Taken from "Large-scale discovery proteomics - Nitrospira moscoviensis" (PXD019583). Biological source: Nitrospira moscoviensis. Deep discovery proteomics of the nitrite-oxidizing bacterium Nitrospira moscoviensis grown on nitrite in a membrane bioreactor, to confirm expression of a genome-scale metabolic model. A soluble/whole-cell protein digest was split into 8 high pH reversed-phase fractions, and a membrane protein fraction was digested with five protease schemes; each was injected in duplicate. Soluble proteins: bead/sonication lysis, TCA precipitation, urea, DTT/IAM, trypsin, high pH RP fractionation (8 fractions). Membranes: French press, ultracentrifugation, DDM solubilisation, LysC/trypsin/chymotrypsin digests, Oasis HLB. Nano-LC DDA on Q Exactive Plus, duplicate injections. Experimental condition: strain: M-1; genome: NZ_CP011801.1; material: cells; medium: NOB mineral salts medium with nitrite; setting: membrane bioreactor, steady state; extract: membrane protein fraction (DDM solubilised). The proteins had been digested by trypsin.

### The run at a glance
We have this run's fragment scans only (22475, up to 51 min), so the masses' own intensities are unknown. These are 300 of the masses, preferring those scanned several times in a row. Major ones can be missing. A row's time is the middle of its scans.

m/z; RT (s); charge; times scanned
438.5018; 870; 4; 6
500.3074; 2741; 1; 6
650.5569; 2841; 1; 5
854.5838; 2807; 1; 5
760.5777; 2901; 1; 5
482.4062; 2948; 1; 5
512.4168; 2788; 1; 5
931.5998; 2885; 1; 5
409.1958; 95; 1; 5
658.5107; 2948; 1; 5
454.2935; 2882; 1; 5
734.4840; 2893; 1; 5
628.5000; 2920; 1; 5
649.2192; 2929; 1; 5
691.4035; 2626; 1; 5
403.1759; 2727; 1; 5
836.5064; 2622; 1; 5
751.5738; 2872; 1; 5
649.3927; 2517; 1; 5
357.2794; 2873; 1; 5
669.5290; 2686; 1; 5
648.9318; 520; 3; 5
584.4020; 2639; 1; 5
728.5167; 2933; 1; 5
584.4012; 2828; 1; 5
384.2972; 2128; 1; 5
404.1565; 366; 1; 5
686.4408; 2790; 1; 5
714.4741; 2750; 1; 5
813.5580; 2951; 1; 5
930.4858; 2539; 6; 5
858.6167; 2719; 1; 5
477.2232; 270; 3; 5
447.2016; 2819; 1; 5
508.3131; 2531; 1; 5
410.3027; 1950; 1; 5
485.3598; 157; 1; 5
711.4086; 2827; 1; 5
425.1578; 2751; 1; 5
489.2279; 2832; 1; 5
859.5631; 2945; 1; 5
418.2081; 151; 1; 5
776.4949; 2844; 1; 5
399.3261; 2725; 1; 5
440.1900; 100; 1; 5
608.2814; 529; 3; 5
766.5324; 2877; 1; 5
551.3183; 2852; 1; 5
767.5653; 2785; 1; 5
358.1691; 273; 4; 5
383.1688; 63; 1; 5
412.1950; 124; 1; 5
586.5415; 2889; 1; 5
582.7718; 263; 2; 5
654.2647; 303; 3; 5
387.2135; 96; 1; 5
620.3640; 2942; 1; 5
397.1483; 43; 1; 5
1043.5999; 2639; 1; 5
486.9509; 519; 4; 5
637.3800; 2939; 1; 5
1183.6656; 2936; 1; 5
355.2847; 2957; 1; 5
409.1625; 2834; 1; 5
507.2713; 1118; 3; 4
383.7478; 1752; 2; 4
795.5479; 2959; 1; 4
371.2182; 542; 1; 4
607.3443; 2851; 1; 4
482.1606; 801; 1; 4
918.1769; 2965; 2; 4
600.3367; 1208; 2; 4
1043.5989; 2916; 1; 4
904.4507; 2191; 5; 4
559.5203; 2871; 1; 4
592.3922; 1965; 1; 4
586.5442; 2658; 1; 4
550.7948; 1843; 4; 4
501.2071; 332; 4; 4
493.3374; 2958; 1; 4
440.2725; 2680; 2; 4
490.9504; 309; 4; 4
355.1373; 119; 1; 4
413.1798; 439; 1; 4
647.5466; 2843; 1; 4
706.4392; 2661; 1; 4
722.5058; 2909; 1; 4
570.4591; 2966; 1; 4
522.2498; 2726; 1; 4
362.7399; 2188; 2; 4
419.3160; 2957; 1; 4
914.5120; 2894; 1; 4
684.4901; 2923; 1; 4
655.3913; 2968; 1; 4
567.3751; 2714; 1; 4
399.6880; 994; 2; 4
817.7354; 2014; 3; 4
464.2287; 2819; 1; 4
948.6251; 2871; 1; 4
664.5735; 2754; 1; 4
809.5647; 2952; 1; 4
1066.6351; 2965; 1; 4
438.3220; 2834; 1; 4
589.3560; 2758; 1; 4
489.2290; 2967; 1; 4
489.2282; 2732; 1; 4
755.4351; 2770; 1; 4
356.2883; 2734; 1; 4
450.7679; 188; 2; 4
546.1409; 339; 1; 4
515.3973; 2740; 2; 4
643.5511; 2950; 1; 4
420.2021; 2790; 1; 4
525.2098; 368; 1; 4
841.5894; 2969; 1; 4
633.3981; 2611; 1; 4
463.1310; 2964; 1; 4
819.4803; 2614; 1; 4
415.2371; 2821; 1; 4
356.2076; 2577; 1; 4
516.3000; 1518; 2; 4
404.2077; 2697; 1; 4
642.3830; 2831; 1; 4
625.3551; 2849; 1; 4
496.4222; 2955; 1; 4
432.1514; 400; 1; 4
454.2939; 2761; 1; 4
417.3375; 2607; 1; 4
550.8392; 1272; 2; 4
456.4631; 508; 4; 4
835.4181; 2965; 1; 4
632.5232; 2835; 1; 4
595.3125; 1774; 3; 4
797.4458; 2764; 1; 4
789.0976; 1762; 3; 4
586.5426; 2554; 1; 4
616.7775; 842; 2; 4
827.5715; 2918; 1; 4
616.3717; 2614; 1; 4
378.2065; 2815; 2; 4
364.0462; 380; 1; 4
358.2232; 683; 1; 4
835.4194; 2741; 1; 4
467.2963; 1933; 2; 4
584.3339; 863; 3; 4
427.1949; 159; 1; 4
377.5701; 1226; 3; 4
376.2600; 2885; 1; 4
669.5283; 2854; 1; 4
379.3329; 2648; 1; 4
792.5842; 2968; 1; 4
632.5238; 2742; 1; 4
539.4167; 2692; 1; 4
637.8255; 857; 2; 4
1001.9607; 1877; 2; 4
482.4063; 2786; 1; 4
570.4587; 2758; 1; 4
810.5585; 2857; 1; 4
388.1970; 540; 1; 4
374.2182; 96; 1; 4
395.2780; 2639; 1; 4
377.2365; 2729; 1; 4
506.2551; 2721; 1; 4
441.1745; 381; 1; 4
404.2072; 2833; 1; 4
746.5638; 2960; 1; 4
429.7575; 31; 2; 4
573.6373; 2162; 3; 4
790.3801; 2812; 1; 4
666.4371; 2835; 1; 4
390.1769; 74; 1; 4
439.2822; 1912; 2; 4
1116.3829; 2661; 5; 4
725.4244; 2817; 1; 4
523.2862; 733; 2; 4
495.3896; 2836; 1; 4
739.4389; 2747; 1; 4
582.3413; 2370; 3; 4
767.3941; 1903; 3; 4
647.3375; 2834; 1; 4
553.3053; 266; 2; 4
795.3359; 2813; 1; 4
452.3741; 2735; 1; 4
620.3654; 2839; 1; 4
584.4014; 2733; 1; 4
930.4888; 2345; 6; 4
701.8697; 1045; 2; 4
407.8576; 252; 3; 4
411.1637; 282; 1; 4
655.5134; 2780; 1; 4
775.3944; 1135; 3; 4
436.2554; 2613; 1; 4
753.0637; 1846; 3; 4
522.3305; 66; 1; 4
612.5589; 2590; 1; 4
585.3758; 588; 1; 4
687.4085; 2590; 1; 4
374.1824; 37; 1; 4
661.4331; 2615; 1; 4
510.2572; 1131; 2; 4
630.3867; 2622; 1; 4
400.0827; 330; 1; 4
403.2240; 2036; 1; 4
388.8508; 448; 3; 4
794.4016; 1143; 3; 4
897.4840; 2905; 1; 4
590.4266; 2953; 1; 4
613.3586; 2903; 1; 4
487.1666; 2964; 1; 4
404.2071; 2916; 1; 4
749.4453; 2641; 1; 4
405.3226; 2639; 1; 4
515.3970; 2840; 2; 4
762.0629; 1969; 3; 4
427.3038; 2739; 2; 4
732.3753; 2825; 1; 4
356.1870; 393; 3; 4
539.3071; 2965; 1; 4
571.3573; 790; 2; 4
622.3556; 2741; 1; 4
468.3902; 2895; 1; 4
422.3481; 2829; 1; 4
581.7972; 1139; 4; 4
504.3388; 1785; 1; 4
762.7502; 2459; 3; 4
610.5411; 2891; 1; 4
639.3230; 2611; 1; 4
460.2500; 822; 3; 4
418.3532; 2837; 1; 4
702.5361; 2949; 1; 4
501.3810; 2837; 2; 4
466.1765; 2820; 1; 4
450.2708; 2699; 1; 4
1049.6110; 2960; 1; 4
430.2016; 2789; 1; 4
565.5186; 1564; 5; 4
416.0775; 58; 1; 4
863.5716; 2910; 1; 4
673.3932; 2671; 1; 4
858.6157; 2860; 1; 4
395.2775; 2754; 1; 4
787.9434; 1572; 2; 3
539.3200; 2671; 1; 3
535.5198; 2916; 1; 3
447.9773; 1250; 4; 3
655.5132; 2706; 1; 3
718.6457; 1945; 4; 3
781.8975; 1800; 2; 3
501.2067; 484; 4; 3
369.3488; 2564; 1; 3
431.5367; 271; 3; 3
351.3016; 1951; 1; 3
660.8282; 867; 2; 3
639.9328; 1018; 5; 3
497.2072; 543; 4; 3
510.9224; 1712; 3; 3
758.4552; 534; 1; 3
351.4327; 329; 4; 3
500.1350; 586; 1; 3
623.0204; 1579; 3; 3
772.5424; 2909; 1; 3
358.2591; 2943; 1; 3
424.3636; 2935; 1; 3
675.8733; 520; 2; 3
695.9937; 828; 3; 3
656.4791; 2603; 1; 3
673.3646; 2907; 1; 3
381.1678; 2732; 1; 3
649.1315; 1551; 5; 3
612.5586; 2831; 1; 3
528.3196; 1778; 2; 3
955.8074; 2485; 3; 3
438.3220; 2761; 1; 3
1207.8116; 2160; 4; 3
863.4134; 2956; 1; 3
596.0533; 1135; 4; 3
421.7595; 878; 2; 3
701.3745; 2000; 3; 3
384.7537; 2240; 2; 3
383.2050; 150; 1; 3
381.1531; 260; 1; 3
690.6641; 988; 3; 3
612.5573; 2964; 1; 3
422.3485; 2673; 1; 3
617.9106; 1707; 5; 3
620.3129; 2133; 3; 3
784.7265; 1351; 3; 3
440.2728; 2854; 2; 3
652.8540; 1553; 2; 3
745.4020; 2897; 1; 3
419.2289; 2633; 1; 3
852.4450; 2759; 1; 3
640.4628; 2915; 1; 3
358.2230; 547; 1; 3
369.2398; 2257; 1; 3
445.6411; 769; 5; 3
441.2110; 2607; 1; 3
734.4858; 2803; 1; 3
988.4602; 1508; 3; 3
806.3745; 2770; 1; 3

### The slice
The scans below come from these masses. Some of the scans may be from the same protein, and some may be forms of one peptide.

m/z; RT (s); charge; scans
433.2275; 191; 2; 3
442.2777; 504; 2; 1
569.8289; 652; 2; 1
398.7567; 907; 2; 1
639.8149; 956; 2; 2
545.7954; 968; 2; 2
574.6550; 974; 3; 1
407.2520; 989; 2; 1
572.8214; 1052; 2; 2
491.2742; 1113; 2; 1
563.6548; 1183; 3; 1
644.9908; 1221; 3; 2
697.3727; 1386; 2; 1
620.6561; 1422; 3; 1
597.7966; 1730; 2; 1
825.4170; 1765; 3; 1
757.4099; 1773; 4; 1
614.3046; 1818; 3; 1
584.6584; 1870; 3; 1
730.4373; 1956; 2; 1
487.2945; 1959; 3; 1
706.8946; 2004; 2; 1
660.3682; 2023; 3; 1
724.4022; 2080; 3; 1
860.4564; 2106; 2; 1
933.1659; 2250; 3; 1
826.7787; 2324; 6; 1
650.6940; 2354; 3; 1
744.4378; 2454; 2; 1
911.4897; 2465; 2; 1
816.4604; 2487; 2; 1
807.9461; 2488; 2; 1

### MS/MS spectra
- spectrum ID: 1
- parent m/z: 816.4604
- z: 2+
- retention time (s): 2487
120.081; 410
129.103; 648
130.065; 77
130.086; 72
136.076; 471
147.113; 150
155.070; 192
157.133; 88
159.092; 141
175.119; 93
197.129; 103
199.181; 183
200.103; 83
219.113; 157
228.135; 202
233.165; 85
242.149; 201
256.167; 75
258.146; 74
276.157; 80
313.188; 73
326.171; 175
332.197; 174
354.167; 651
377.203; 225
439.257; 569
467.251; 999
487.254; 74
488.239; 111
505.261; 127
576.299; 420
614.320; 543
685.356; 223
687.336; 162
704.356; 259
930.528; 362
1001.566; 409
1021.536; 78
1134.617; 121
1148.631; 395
Peptide: QELIFAILQAQTEK (secure)
Fragment ions:
mz,ion
147.113,y1
276.157,y2
377.203,y3
505.261,y4
576.299,y5
704.356,y6
930.528,y8
1001.566,y9
1148.631,y10
129.103,y1-18
130.086,y1-17
258.146,y2-18
487.254,y4-18
488.239,y4-17
687.336,y6-17
354.167,b3-17
467.251,b4-17
614.320,b5-17
685.356,b6-17
200.103,int. QA
219.113,int. FA
242.149,int. LQ
313.188,int. LQA
332.197,int. IFA
120.081,imm. F

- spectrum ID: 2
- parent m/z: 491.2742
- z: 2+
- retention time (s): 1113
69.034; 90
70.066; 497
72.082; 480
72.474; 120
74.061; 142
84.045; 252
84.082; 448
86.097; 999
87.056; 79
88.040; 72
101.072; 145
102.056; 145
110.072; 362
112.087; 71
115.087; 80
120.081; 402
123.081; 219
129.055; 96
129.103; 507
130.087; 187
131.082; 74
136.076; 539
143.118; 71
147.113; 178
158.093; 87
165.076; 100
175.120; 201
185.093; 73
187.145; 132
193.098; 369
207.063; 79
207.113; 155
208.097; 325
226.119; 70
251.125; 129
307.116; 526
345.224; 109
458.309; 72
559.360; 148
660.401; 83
Peptide: GYTTTILGR (secure)
Fragment ions:
mz,ion
175.120,y1
345.224,y3
458.309,y4
559.360,y5
660.401,y6
158.093,y1-17
193.098,a2
74.061,imm. T
86.097,imm. L/I
112.087,imm. R-17
136.076,imm. Y

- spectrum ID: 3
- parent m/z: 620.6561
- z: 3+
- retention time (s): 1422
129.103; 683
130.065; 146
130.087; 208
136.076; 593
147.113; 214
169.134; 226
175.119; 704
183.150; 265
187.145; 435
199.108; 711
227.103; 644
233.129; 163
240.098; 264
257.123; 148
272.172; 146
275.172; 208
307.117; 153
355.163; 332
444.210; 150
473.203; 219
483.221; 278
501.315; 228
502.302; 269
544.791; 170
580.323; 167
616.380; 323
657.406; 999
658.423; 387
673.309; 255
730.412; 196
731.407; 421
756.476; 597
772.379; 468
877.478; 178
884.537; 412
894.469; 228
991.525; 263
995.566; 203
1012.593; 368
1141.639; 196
Peptide: M[+15.9949]LQHFVPPYDATVVAR (probable)
Fragment ions:
mz,ion
175.119,y1
616.380,y6
731.407,y7
894.469,y8
991.525,y9
544.791,y10(2+)
673.309,b5
772.379,b6
233.129,a2
473.203,int. PPYD
136.076,imm. Y

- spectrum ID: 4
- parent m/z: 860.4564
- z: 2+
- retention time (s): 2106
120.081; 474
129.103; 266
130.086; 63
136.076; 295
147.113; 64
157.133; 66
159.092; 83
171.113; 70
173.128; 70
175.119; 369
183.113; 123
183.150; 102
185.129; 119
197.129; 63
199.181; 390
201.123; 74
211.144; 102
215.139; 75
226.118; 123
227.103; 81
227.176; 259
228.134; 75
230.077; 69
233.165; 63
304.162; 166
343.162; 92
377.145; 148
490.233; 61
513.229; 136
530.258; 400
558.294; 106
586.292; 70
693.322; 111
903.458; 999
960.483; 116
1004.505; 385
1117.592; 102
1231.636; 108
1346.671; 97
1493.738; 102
Peptide: ILFDNLTPLYPEER (secure)
Fragment ions:
mz,ion
175.119,y1
304.162,y2
530.258,y4
693.322,y5
903.458,y7
1004.505,y8
1117.592,y9
1231.636,y10
1346.671,y11
1493.738,y12
227.176,b2
513.229,y4-17
586.292,b5-17
199.181,a2
183.150,int. PL-28
197.129,int. LT-18
211.144,int. PL
215.139,int. LT
227.103,int. PE
228.134,int. NL
230.077,int. DN
343.162,int. DNL
377.145,int. FDN
490.233,int. LFDN
120.081,imm. F
136.076,imm. Y

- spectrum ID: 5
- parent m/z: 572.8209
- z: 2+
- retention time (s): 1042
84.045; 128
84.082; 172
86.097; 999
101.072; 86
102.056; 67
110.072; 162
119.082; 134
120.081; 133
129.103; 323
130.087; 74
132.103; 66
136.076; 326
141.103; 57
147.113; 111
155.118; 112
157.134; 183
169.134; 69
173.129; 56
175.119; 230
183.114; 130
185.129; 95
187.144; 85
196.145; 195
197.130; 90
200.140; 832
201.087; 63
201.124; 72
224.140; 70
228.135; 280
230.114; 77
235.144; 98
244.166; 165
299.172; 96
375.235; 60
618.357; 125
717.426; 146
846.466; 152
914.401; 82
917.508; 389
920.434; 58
Peptide: NIAEVTTAVAR (secure)
Fragment ions:
mz,ion
175.119,y1
618.357,y6
717.426,y7
846.466,y8
917.508,y9
228.135,b2
299.172,b3
200.140,a2
157.134,int. IA-28
173.129,int. VT-28
183.114,int. VT-18
185.129,int. IA
201.087,int. AE
201.124,int. VT
84.045,imm. E-18
86.097,imm. L/I
102.056,imm. E

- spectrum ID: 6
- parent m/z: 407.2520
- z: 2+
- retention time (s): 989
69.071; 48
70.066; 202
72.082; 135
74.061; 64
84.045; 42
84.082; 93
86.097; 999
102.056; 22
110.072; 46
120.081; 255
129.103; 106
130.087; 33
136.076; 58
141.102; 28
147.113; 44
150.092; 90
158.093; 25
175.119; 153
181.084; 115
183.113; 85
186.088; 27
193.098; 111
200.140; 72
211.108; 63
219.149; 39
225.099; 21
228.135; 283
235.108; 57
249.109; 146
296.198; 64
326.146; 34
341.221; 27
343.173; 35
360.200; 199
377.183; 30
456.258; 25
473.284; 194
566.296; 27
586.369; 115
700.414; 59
Peptide: INILGQR (secure)
Fragment ions:
mz,ion
175.119,y1
360.200,y3
473.284,y4
586.369,y5
700.414,y6
228.135,b2
341.221,b3
158.093,y1-17
343.173,y3-17
456.258,y4-17
211.108,b2-17
200.140,a2
186.088,int. GQ
84.045,imm. Q-17
86.097,imm. L/I

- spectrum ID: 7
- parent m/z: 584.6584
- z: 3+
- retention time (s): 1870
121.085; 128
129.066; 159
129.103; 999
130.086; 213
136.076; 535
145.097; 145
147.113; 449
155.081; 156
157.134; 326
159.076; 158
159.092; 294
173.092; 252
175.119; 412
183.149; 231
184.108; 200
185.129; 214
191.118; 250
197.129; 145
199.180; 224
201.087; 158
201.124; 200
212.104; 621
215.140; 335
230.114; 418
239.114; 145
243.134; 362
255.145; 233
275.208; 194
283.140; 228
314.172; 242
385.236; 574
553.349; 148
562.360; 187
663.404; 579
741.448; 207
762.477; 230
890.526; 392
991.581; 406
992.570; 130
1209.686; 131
Peptide: AGTALEAFTGAVTSSLKK (secure)
Fragment ions:
mz,ion
147.113,y1
275.208,y2
562.360,y5
663.404,y6
762.477,y7
890.526,y9
991.581,y10
1209.686,y12
129.066,b2
230.114,b3
129.103,y1-18
130.086,y1-17
212.104,b3-18
283.140,b4-18
314.172,int. ALE

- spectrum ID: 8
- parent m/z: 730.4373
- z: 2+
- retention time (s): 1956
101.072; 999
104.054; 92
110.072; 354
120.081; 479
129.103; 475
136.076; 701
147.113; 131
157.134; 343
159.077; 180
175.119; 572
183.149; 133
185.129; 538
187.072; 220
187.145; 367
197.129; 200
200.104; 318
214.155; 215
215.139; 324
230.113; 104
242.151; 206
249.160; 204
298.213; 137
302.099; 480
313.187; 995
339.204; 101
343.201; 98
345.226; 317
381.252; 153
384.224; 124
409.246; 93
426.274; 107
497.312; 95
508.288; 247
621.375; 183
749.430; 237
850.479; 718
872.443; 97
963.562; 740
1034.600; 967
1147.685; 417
Peptide: LAQLALTQLYGIR (secure)
Fragment ions:
mz,ion
175.119,y1
345.226,y3
508.288,y4
621.375,y5
749.430,y6
850.479,y7
963.562,y8
1034.600,y9
1147.685,y10
185.129,b2
313.187,b3
426.274,b4
497.312,b5
409.246,b4-17
157.134,a2
187.145,int. LT-28
197.129,int. LT-18
200.104,int. AQ
214.155,int. QL-28
215.139,int. LT
230.113,int. TQ
242.151,int. QL
298.213,int. LAL
343.201,int. LTQ
384.224,int. AQLA
101.072,imm. Q
136.076,imm. Y

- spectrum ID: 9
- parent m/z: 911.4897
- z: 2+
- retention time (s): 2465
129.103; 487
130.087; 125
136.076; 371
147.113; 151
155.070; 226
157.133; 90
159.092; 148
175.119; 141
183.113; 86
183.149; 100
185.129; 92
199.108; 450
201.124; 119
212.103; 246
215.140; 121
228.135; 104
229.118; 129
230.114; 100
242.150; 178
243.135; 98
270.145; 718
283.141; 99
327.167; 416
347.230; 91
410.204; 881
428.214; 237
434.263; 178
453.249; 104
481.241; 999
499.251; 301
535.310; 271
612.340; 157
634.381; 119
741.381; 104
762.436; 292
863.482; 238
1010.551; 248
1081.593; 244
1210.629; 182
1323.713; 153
Peptide: [+27.9949]-VAAGTALEAFTGAVTSSLK (probable)
Fragment ions:
mz,ion
147.113,y1
347.230,y3
434.263,y4
535.310,y5
634.381,y6
762.436,y8
863.482,y9
1010.551,y10
1081.593,y11
1210.629,y12
1323.713,y13
199.108,b2
270.145,b3
327.167,b4
428.214,b5
499.251,b6
612.340,b7
741.381,b8
129.103,y1-18
130.087,y1-17
410.204,b5-18
481.241,b6-18
242.150,a3
157.133,int. AL-28
183.113,int. VT-18
185.129,int. AL
201.124,int. VT
212.103,int. AGT-18
215.140,int. LE-28
228.135,int. GAV
230.114,int. AGT
243.135,int. LE

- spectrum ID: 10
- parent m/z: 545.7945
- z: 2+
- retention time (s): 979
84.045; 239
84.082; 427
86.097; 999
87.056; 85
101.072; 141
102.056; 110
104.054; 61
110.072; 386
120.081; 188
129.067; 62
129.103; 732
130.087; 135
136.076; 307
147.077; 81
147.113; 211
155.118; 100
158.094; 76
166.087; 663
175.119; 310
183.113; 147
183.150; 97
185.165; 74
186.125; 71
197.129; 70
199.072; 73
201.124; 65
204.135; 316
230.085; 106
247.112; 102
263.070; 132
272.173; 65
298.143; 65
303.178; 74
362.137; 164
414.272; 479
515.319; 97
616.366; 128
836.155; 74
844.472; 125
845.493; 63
Peptide: VM[+15.9949]DLTTPIGK (secure)
Fragment ions:
mz,ion
147.113,y1
204.135,y2
414.272,y4
515.319,y5
616.366,y6
844.472,y8
247.112,b2
362.137,b3
129.103,y1-18
130.087,y1-17
186.125,y2-18
183.113,b2-64
84.082,imm. K-17
86.097,imm. L/I
104.054,imm. M

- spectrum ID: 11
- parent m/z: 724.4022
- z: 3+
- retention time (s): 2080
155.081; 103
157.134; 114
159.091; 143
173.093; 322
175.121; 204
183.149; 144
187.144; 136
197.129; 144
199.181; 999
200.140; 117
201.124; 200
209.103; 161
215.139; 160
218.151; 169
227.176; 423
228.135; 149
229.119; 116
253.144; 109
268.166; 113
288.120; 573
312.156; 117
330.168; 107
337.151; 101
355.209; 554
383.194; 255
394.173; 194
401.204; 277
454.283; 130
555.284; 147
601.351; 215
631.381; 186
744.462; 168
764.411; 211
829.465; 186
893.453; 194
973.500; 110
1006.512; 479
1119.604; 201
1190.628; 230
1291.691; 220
Peptide: no peptide assigned

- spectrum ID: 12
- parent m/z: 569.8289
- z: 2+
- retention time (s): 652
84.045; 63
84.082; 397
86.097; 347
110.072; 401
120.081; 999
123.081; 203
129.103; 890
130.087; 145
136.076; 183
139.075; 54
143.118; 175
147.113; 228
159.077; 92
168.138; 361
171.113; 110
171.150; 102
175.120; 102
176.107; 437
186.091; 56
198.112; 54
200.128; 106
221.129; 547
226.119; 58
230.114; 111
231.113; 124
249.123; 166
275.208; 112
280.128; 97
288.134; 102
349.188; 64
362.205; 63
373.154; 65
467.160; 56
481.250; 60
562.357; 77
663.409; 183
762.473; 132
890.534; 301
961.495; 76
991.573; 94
Compared with scan 7, the neutral mass is about 613.31 Da lighter. The peaks in common include scan 7's y1, y2, y5, y6, y7, y9 and y10.
Peptide: FTGAVTSSLKK (secure)
Fragment ions:
mz,ion
147.113,y1
275.208,y2
562.357,y5
663.409,y6
762.473,y7
890.534,y9
991.573,y10
249.123,b2
129.103,y1-18
130.087,y1-17
231.113,b2-18
288.134,b3-18
221.129,a2
143.118,int. AV-28
159.077,int. TG
171.113,int. AV
230.114,int. TGA
84.082,imm. K-17
86.097,imm. L/I
120.081,imm. F

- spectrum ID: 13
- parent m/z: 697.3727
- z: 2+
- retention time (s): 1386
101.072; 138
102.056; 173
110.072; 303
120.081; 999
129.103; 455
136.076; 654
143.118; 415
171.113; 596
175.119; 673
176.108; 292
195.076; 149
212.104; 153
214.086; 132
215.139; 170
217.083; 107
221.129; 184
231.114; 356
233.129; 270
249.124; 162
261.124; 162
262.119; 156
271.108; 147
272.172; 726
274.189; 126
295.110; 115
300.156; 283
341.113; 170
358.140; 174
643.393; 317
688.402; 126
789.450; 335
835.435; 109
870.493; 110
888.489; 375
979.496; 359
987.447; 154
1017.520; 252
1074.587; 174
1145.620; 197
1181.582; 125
Peptide: FTAGEVTATEIVR (secure)
Fragment ions:
mz,ion
175.119,y1
274.189,y2
688.402,y6
789.450,y7
1074.587,y10
1145.620,y11
249.124,b2
231.114,b2-18
221.129,a2
102.056,imm. E
120.081,imm. F

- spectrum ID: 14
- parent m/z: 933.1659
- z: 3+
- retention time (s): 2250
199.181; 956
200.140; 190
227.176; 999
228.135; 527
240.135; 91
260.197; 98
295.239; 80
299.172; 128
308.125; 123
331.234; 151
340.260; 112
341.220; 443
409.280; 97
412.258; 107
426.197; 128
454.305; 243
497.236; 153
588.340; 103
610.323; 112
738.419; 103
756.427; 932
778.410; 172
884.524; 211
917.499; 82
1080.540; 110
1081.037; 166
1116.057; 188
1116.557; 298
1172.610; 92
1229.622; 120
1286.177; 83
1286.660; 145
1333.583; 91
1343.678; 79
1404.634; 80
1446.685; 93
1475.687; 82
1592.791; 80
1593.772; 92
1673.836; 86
Peptide: unassigned

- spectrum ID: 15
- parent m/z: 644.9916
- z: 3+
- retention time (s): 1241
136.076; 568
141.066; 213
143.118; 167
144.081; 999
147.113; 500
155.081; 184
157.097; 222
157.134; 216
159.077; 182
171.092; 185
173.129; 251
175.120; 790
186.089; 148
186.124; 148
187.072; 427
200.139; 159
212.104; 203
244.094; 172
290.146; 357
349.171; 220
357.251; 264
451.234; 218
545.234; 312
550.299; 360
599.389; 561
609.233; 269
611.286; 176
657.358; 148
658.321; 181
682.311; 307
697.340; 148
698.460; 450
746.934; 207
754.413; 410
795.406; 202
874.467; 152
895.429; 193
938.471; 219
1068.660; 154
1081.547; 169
Peptide: HEAIVM[+15.9949]QAVSATGQLM[+15.9949]SK (probable)
Fragment ions:
mz,ion
147.113,y1
938.471,y9
451.234,b4
550.299,b5
697.340,b6
349.171,b6(2+)
874.467,y9-64

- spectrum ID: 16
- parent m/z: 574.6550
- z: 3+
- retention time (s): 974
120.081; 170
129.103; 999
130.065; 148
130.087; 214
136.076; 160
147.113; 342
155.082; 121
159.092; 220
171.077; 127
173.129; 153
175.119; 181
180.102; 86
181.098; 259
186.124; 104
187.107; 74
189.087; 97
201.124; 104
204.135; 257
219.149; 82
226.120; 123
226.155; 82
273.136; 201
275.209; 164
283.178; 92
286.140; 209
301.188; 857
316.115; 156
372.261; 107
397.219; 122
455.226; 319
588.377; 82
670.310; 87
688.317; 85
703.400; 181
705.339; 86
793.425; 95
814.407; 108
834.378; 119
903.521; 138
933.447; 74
Peptide: KFVASGGTASLDEAIKK (probable)
Fragment ions:
mz,ion
147.113,y1
275.209,y2
588.377,y5
703.400,y6
903.521,y8
129.103,y1-18
130.087,y1-17
120.081,imm. F

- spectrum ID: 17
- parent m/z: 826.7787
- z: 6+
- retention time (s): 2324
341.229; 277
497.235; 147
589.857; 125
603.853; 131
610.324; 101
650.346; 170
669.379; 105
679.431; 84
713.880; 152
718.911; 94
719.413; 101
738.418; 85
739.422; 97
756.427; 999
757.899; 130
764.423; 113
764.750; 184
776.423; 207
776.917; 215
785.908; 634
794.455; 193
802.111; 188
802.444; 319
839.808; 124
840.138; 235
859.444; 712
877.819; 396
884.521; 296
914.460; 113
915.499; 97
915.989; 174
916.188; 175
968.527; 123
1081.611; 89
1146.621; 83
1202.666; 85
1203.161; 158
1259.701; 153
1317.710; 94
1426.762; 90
Peptide: unknown

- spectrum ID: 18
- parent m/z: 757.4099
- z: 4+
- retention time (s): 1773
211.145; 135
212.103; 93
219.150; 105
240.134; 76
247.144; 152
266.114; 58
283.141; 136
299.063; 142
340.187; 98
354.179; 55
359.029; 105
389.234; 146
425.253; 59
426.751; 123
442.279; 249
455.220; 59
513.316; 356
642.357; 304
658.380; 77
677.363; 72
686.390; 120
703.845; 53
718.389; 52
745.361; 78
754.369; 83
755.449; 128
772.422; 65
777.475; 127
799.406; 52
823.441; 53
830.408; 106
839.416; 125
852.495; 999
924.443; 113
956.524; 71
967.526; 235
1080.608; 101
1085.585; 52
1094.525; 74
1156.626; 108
Peptide: AVPVKDHEAM[+15.9949]PLSQGTVAVLDPLEAPLGR (probable)
Fragment ions:
mz,ion
442.279,y4
513.316,y5
642.357,y6
755.449,y7
852.495,y8
426.751,y8(2+)
967.526,y9
1080.608,y10
1094.525,b10
839.416,b16(2+)
425.253,y4-17
830.408,b16-18(2+)
211.145,int. PL
340.187,int. PLE

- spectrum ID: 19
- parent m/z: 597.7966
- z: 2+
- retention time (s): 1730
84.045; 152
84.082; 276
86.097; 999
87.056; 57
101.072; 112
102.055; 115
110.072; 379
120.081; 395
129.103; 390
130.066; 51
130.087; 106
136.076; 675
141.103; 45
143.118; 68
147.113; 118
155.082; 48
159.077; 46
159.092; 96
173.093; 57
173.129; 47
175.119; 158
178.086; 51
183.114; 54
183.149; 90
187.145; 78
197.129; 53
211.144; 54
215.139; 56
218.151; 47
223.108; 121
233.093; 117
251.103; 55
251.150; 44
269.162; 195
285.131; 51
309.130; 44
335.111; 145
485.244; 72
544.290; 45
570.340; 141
Peptide: unknown

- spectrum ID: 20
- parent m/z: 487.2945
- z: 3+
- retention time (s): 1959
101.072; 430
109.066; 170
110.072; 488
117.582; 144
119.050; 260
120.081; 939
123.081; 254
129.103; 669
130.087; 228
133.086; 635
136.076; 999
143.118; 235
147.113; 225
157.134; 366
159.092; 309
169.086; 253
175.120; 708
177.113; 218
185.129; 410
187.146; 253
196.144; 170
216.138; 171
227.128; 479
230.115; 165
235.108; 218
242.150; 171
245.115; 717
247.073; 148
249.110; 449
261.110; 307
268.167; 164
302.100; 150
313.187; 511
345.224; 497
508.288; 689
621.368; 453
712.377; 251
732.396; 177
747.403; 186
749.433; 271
The same neutral mass as scan 8, at another charge and at about the same time. The peaks in common include scan 8's b2, b3, y1, y3, y4, y5 and y6.
Peptide: LAQLALTQLYGIR (secure)
Fragment ions:
mz,ion
175.120,y1
345.224,y3
508.288,y4
621.368,y5
749.433,y6
185.129,b2
313.187,b3
732.396,y6-17
157.134,a2
101.072,imm. Q
136.076,imm. Y

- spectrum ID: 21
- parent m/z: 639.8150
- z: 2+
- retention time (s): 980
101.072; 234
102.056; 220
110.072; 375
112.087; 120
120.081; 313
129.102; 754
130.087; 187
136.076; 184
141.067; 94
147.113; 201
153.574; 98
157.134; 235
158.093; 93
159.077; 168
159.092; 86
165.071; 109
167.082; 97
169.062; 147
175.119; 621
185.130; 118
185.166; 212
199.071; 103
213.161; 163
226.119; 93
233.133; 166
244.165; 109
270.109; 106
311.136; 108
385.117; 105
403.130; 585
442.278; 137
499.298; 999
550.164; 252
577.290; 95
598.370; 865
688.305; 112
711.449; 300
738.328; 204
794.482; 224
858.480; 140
Peptide: ESGM[+15.9949]M[+15.9949]IVGGPLR (secure)
Fragment ions:
mz,ion
175.119,y1
442.278,y4
499.298,y5
598.370,y6
711.449,y7
858.480,y8
158.093,y1-17
199.071,b2-18
403.130,b4-18
550.164,b5-18
102.056,a1
185.166,int. IV-28
213.161,int. IV
112.087,imm. R-17

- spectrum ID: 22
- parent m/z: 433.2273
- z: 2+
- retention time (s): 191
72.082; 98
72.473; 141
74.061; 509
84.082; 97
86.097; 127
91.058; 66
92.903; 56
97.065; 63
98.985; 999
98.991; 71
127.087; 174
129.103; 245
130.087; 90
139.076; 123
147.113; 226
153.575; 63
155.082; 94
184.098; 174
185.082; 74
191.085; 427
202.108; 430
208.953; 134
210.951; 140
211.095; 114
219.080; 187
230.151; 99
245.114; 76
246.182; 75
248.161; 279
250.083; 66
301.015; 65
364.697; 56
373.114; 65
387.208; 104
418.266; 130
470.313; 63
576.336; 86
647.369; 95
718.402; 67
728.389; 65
Peptide: M[+15.9949]AASAGITK (secure)
Fragment ions:
mz,ion
147.113,y1
248.161,y2
418.266,y4
576.336,y6
647.369,y7
219.080,b2
129.103,y1-18
130.087,y1-17
230.151,y2-18
155.082,b2-64
191.085,a2
74.061,imm. T
84.082,imm. K-17
86.097,imm. L/I

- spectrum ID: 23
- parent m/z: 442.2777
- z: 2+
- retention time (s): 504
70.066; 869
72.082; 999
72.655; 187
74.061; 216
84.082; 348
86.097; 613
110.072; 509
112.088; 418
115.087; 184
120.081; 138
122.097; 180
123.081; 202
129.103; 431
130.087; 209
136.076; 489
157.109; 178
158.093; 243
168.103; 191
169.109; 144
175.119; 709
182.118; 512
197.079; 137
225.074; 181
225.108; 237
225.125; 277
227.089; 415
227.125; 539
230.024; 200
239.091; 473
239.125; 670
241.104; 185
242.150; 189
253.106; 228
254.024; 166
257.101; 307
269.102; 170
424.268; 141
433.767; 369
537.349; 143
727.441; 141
Peptide: RGPLLATR (secure)
Fragment ions:
mz,ion
175.119,y1
727.441,y7
424.268,b4
537.349,b5
157.109,y1-18
158.093,y1-17
433.767,p-17(2+)
70.066,imm. P
74.061,imm. T
86.097,imm. L/I
112.088,imm. R-17

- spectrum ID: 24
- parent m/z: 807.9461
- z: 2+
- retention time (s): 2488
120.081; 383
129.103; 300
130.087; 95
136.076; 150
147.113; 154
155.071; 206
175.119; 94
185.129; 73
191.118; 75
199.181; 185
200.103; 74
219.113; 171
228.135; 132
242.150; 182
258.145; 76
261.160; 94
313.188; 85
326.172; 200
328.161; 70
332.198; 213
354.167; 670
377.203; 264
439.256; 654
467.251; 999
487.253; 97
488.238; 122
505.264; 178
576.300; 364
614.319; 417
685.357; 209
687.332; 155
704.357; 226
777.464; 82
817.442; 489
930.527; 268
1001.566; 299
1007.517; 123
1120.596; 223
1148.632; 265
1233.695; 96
Against scan 1, the neutral mass is about 17.03 Da lighter. Recurring here: scan 1's y1, y3, y4, y5, y6, y8, y9 and y10.
Peptide: [-17.0265]-QELIFAILQAQTEK (secure)
Fragment ions:
mz,ion
147.113,y1
377.203,y3
505.264,y4
576.300,y5
704.357,y6
817.442,y7
930.527,y8
1001.566,y9
1148.632,y10
354.167,b3
467.251,b4
614.319,b5
685.357,b6
129.103,y1-18
130.087,y1-17
258.145,y2-18
487.253,y4-18
488.238,y4-17
687.332,y6-17
326.172,a3
439.256,a4
185.129,int. AI
191.118,int. FA-28
200.103,int. QA
219.113,int. FA
242.150,int. LQ
261.160,int. IF
313.188,int. LQA
328.161,int. QAQ
332.198,int. IFA
120.081,imm. F

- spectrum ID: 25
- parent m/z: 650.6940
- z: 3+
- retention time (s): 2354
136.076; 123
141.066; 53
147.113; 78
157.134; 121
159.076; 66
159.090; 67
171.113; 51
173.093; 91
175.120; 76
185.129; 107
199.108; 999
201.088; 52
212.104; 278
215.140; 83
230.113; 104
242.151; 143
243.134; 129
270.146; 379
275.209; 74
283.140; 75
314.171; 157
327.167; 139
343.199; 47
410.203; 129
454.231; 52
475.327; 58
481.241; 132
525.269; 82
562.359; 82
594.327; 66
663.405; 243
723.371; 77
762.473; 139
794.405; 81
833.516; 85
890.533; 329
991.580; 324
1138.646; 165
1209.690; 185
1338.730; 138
Compared with scan 9, the neutral mass is about 128.10 Da heavier. Shared peaks include scan 9's b2, b3, b4 and y1. Moved by the same mass: scan 9's y3 to 475.327 (y4 here), y4 to 562.359 (y5 here), y5 to 663.405 (y6 here), y6 to 762.473 (y7 here), y8 to 890.533 (y9 here).
Peptide: [+27.9949]-VAAGTALEAFTGAVTSSLKK (probable)
Fragment ions:
mz,ion
147.113,y1
275.209,y2
475.327,y4
562.359,y5
663.405,y6
762.473,y7
833.516,y8
890.533,y9
991.580,y10
1138.646,y11
1209.690,y12
1338.730,y13
199.108,b2
270.146,b3
327.167,b4
410.203,b5-18
481.241,b6-18
594.327,b7-18
723.371,b8-18
794.405,b9-18
171.113,a2
242.151,a3
141.066,int. GT-18
157.134,int. AL-28
159.076,int. GT
173.093,int. TA
185.129,int. AL
201.088,int. EA
212.104,int. AGT-18
215.140,int. LE-28
230.113,int. AGT
243.134,int. LE
314.171,int. ALE
343.199,int. GTAL

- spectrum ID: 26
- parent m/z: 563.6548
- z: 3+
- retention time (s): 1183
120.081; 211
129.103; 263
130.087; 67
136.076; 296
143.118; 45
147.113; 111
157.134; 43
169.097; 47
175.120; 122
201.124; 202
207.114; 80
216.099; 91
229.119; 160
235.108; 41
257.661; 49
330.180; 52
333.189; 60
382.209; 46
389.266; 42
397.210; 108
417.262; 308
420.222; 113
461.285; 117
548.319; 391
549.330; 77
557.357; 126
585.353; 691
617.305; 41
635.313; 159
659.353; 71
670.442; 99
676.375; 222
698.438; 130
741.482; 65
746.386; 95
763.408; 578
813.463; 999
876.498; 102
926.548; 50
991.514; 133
Peptide: RIFPAIDISQSGTRK (secure)
Fragment ions:
mz,ion
147.113,y1
461.285,y4
548.319,y5
676.375,y6
763.408,y7
382.209,y7(2+)
876.498,y8
991.514,y9
417.262,b3
257.661,b4(2+)
585.353,b5
698.438,b6
813.463,b7
926.548,b8
129.103,y1-18
130.087,y1-17
659.353,y6-17
330.180,y6-17(2+)
746.386,y7-17
389.266,a3
557.357,a5
670.442,a6
169.097,int. PA
201.124,int. IS
216.099,int. SQ
229.119,int. ID
397.210,int. PAID
120.081,imm. F

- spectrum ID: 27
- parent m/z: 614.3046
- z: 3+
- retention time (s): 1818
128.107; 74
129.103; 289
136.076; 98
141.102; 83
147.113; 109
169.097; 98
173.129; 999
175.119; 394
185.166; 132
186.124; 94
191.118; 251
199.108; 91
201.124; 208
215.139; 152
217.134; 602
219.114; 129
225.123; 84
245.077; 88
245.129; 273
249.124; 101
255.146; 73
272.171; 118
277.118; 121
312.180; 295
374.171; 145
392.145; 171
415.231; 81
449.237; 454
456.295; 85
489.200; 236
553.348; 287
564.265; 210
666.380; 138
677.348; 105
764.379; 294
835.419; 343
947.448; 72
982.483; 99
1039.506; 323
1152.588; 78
Peptide: SLPFEDLGFASLDHHR (secure)
Fragment ions:
mz,ion
175.119,y1
312.180,y2
449.237,y3
225.123,y3(2+)
564.265,y4
677.348,y5
764.379,y6
835.419,y7
982.483,y8
1039.506,y9
1152.588,y10
201.124,b2
173.129,a2
191.118,int. FA-28
217.134,int. PF-28
219.114,int. FA
245.077,int. ED
245.129,int. PF
249.124,int. FE-28
277.118,int. FE
374.171,int. PFE
392.145,int. FED
489.200,int. PFED

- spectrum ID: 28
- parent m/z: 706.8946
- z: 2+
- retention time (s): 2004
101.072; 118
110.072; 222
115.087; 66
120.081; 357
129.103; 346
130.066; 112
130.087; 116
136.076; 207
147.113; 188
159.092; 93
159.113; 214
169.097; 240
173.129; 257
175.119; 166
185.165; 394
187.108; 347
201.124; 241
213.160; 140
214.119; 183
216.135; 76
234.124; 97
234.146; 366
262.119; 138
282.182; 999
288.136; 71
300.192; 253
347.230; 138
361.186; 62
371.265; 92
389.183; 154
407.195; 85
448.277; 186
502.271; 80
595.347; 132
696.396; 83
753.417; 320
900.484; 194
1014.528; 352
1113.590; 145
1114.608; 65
Peptide: VSLVNFGTFTISK (secure)
Fragment ions:
mz,ion
147.113,y1
234.146,y2
347.230,y3
448.277,y4
595.347,y5
696.396,y6
753.417,y7
900.484,y8
1014.528,y9
1113.590,y10
187.108,b2
300.192,b3
129.103,y1-18
130.087,y1-17
216.135,y2-18
169.097,b2-18
282.182,b3-18
159.113,a2
173.129,int. SL-28
185.165,int. LV-28
201.124,int. SL
213.160,int. LV
214.119,int. VN
234.124,int. NF-28
262.119,int. NF
361.186,int. VNF
407.195,int. GTFT
120.081,imm. F

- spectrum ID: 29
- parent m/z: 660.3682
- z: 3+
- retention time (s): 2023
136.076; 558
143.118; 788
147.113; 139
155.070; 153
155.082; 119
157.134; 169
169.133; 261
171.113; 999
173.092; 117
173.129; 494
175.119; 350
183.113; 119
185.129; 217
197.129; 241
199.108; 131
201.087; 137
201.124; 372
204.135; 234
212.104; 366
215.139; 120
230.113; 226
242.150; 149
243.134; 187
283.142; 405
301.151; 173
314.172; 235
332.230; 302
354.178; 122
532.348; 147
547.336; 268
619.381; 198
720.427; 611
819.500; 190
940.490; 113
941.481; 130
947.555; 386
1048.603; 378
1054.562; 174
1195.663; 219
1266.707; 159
Peptide: VAAGTALEAFTGAVTSSLK[+57.0215]K (uncertain); alternatively VAAGTALEAFTGAVTSSLKK[+57.0215] (outside chance)
Fragment ions, assuming the first:
mz,ion
147.113,y1
332.230,y2
532.348,y4
619.381,y5
720.427,y6
819.500,y7
947.555,y9
1048.603,y10
1195.663,y11
1266.707,y12
171.113,b2
242.150,b3
143.118,a2
155.082,int. TA-18
157.134,int. AL-28
173.092,int. TA
173.129,int. VT-28
183.113,int. VT-18
185.129,int. AL
201.087,int. EA
201.124,int. VT
212.104,int. AGT-18
215.139,int. LE-28
230.113,int. AGT
243.134,int. LE
301.151,int. AAGT
314.172,int. ALE

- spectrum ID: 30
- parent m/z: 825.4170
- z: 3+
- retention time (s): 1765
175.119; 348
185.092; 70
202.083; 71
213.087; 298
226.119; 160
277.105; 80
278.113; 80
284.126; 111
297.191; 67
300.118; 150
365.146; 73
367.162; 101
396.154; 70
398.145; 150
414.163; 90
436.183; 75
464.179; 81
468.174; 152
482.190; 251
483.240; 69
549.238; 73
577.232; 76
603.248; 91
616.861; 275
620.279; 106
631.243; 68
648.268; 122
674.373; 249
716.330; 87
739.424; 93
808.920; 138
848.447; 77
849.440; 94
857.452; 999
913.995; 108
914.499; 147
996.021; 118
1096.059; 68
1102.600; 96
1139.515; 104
Peptide: APDSNYLPGPDDIYISPSQIRR (probable)
Fragment ions:
mz,ion
175.119,y1
616.861,y10(2+)
674.373,y11(2+)
808.920,y14(2+)
857.452,y15(2+)
913.995,y16(2+)
1096.059,y19(2+)
284.126,b3
648.268,b6
739.424,y6-17
1102.600,y9-17
848.447,y15-18(2+)
468.174,b5-17
631.243,b6-17
185.092,int. SP
202.083,int. SN
213.087,int. PD
278.113,int. NY
300.118,int. PDS
365.146,int. SNY
367.162,int. PGPD
414.163,int. PDSN
482.190,int. PGPDD
914.499,y16(2+) 13C

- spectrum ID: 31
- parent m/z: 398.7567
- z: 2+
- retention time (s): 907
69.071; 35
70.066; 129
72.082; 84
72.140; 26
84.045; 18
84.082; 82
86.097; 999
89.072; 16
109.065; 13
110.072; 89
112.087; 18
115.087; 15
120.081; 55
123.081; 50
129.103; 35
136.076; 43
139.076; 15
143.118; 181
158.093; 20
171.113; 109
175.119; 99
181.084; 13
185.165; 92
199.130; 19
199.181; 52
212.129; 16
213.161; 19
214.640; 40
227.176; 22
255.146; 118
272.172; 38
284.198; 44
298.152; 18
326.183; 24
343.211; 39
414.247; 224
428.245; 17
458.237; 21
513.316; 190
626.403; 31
Peptide: GLIVAAPR (secure)
Fragment ions:
mz,ion
175.119,y1
272.172,y2
343.211,y3
414.247,y4
513.316,y5
626.403,y6
171.113,b2
284.198,b3
158.093,y1-17
255.146,y2-17
326.183,y3-17
143.118,a2
185.165,int. IV-28
199.181,int. LI-28
213.161,int. IV
227.176,int. LI
70.066,imm. P
72.082,imm. V
86.097,imm. L/I
112.087,imm. R-17

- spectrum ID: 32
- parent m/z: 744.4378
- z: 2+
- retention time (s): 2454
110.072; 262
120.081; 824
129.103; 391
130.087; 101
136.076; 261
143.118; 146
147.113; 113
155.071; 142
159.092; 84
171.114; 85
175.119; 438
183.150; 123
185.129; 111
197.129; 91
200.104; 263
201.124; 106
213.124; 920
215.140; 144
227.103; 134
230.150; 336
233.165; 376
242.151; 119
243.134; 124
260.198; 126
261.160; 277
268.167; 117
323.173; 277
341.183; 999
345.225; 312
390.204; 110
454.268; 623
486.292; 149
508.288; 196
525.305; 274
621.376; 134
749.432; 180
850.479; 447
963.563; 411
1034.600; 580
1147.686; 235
Compared with scan 20, this peptide measures about 28.00 Da heavier. Recurring here: that scan's y1, y3, y4, y5 and y6. Shifted by that mass: scan 20's b2 to 213.124, b3 to 341.183.
Peptide: [+27.9949]-LAQLALTQLYGIR (probable)
Fragment ions:
mz,ion
175.119,y1
345.225,y3
508.288,y4
621.376,y5
749.432,y6
850.479,y7
963.563,y8
1034.600,y9
1147.686,y10
213.124,b2
341.183,b3
454.268,b4
525.305,b5
323.173,b3-18
185.129,a2
143.118,int. GI-28
171.114,int. GI
197.129,int. LT-18
200.104,int. AQ
215.140,int. LT
242.151,int. QL
136.076,imm. Y

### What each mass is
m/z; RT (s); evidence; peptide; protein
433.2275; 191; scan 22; M[+15.9949]AASAGITK; hupB
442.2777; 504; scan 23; RGPLLATR; PurE domain-containing protein (A0A0K2G8K9)
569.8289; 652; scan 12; FTGAVTSSLKK; hupB
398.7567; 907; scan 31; GLIVAAPR; rho
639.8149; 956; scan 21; ESGM[+15.9949]M[+15.9949]IVGGPLR; pdxA
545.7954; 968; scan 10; VM[+15.9949]DLTTPIGK; rho
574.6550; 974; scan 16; KFVASGGTASLDEAIKK; porC
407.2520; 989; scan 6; INILGQR; PurE domain-containing protein (A0A0K2G8K9)
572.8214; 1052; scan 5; NIAEVTTAVAR; histidine kinase (A0A0K2GE31)
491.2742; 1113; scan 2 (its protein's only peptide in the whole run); GYTTTILGR; polA (rests on one peptide)
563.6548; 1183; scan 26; RIFPAIDISQSGTRK; rho
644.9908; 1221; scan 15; HEAIVM[+15.9949]QAVSATGQLM[+15.9949]SK; porE
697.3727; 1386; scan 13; FTAGEVTATEIVR; gatA
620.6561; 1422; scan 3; M[+15.9949]LQHFVPPYDATVVAR; gatA
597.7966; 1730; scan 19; not assigned; -
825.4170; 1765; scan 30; APDSNYLPGPDDIYISPSQIRR; rho
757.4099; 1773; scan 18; AVPVKDHEAM[+15.9949]PLSQGTVAVLDPLEAPLGR; pdxA
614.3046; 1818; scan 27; SLPFEDLGFASLDHHR; PurE domain-containing protein (A0A0K2G8K9)
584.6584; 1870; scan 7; AGTALEAFTGAVTSSLKK; hupB
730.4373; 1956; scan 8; LAQLALTQLYGIR; pdxA
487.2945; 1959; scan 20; LAQLALTQLYGIR; pdxA
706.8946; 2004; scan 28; VSLVNFGTFTISK; hupB
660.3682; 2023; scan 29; VAAGTALEAFTGAVTSSLK[+57.0215]K (uncertain); hupB, if the peptide is right
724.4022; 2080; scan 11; not assigned; -
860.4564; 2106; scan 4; ILFDNLTPLYPEER; rho
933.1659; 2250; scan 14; not assigned; -
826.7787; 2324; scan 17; not assigned; -
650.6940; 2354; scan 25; [+27.9949]-VAAGTALEAFTGAVTSSLKK; hupB
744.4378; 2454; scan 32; [+27.9949]-LAQLALTQLYGIR; pdxA
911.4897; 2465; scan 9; [+27.9949]-VAAGTALEAFTGAVTSSLK; hupB
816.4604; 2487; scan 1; QELIFAILQAQTEK; rho
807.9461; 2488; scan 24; [-17.0265]-QELIFAILQAQTEK; rho

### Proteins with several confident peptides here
- Scans 1, 4, 10, 24, 26, 30 and 31: 6 peptides of Transcription termination factor Rho (rho, A0A0K2G8R5). These scans cover residues 40-53, 75-96, 139-152, 166-175, 179-186 and 358-372 of its 423 residues.
- Scans 3 and 13: 2 peptides of Glutamyl-tRNA(Gln) amidotransferase subunit A (gatA, A0A0K2GG32). These scans cover residues 15-27 and 95-110 of its 488 residues.
- Scans 6, 23 and 27: 3 peptides of PurE domain-containing protein (NITMOv2_0481, A0A0K2G8K9). These scans cover residues 29-44, 75-82 and 244-250 of its 253 residues.
- Scans 7, 9, 12, 22, 25 and 28: 6 peptides of HU, DNA-binding transcriptional regulator, beta subunit (hupB, A0A0K2G735). These scans cover residues 10-38 and 42-54 of its 90 residues. Scan 29 may belong here too.
- Scans 8, 18, 20, 21 and 32: 3 peptides of 4-hydroxythreonine-4-phosphate dehydrogenase (pdxA, A0A0K2G7I5). These scans cover residues 71-99, 164-175 and 203-215 of its 350 residues.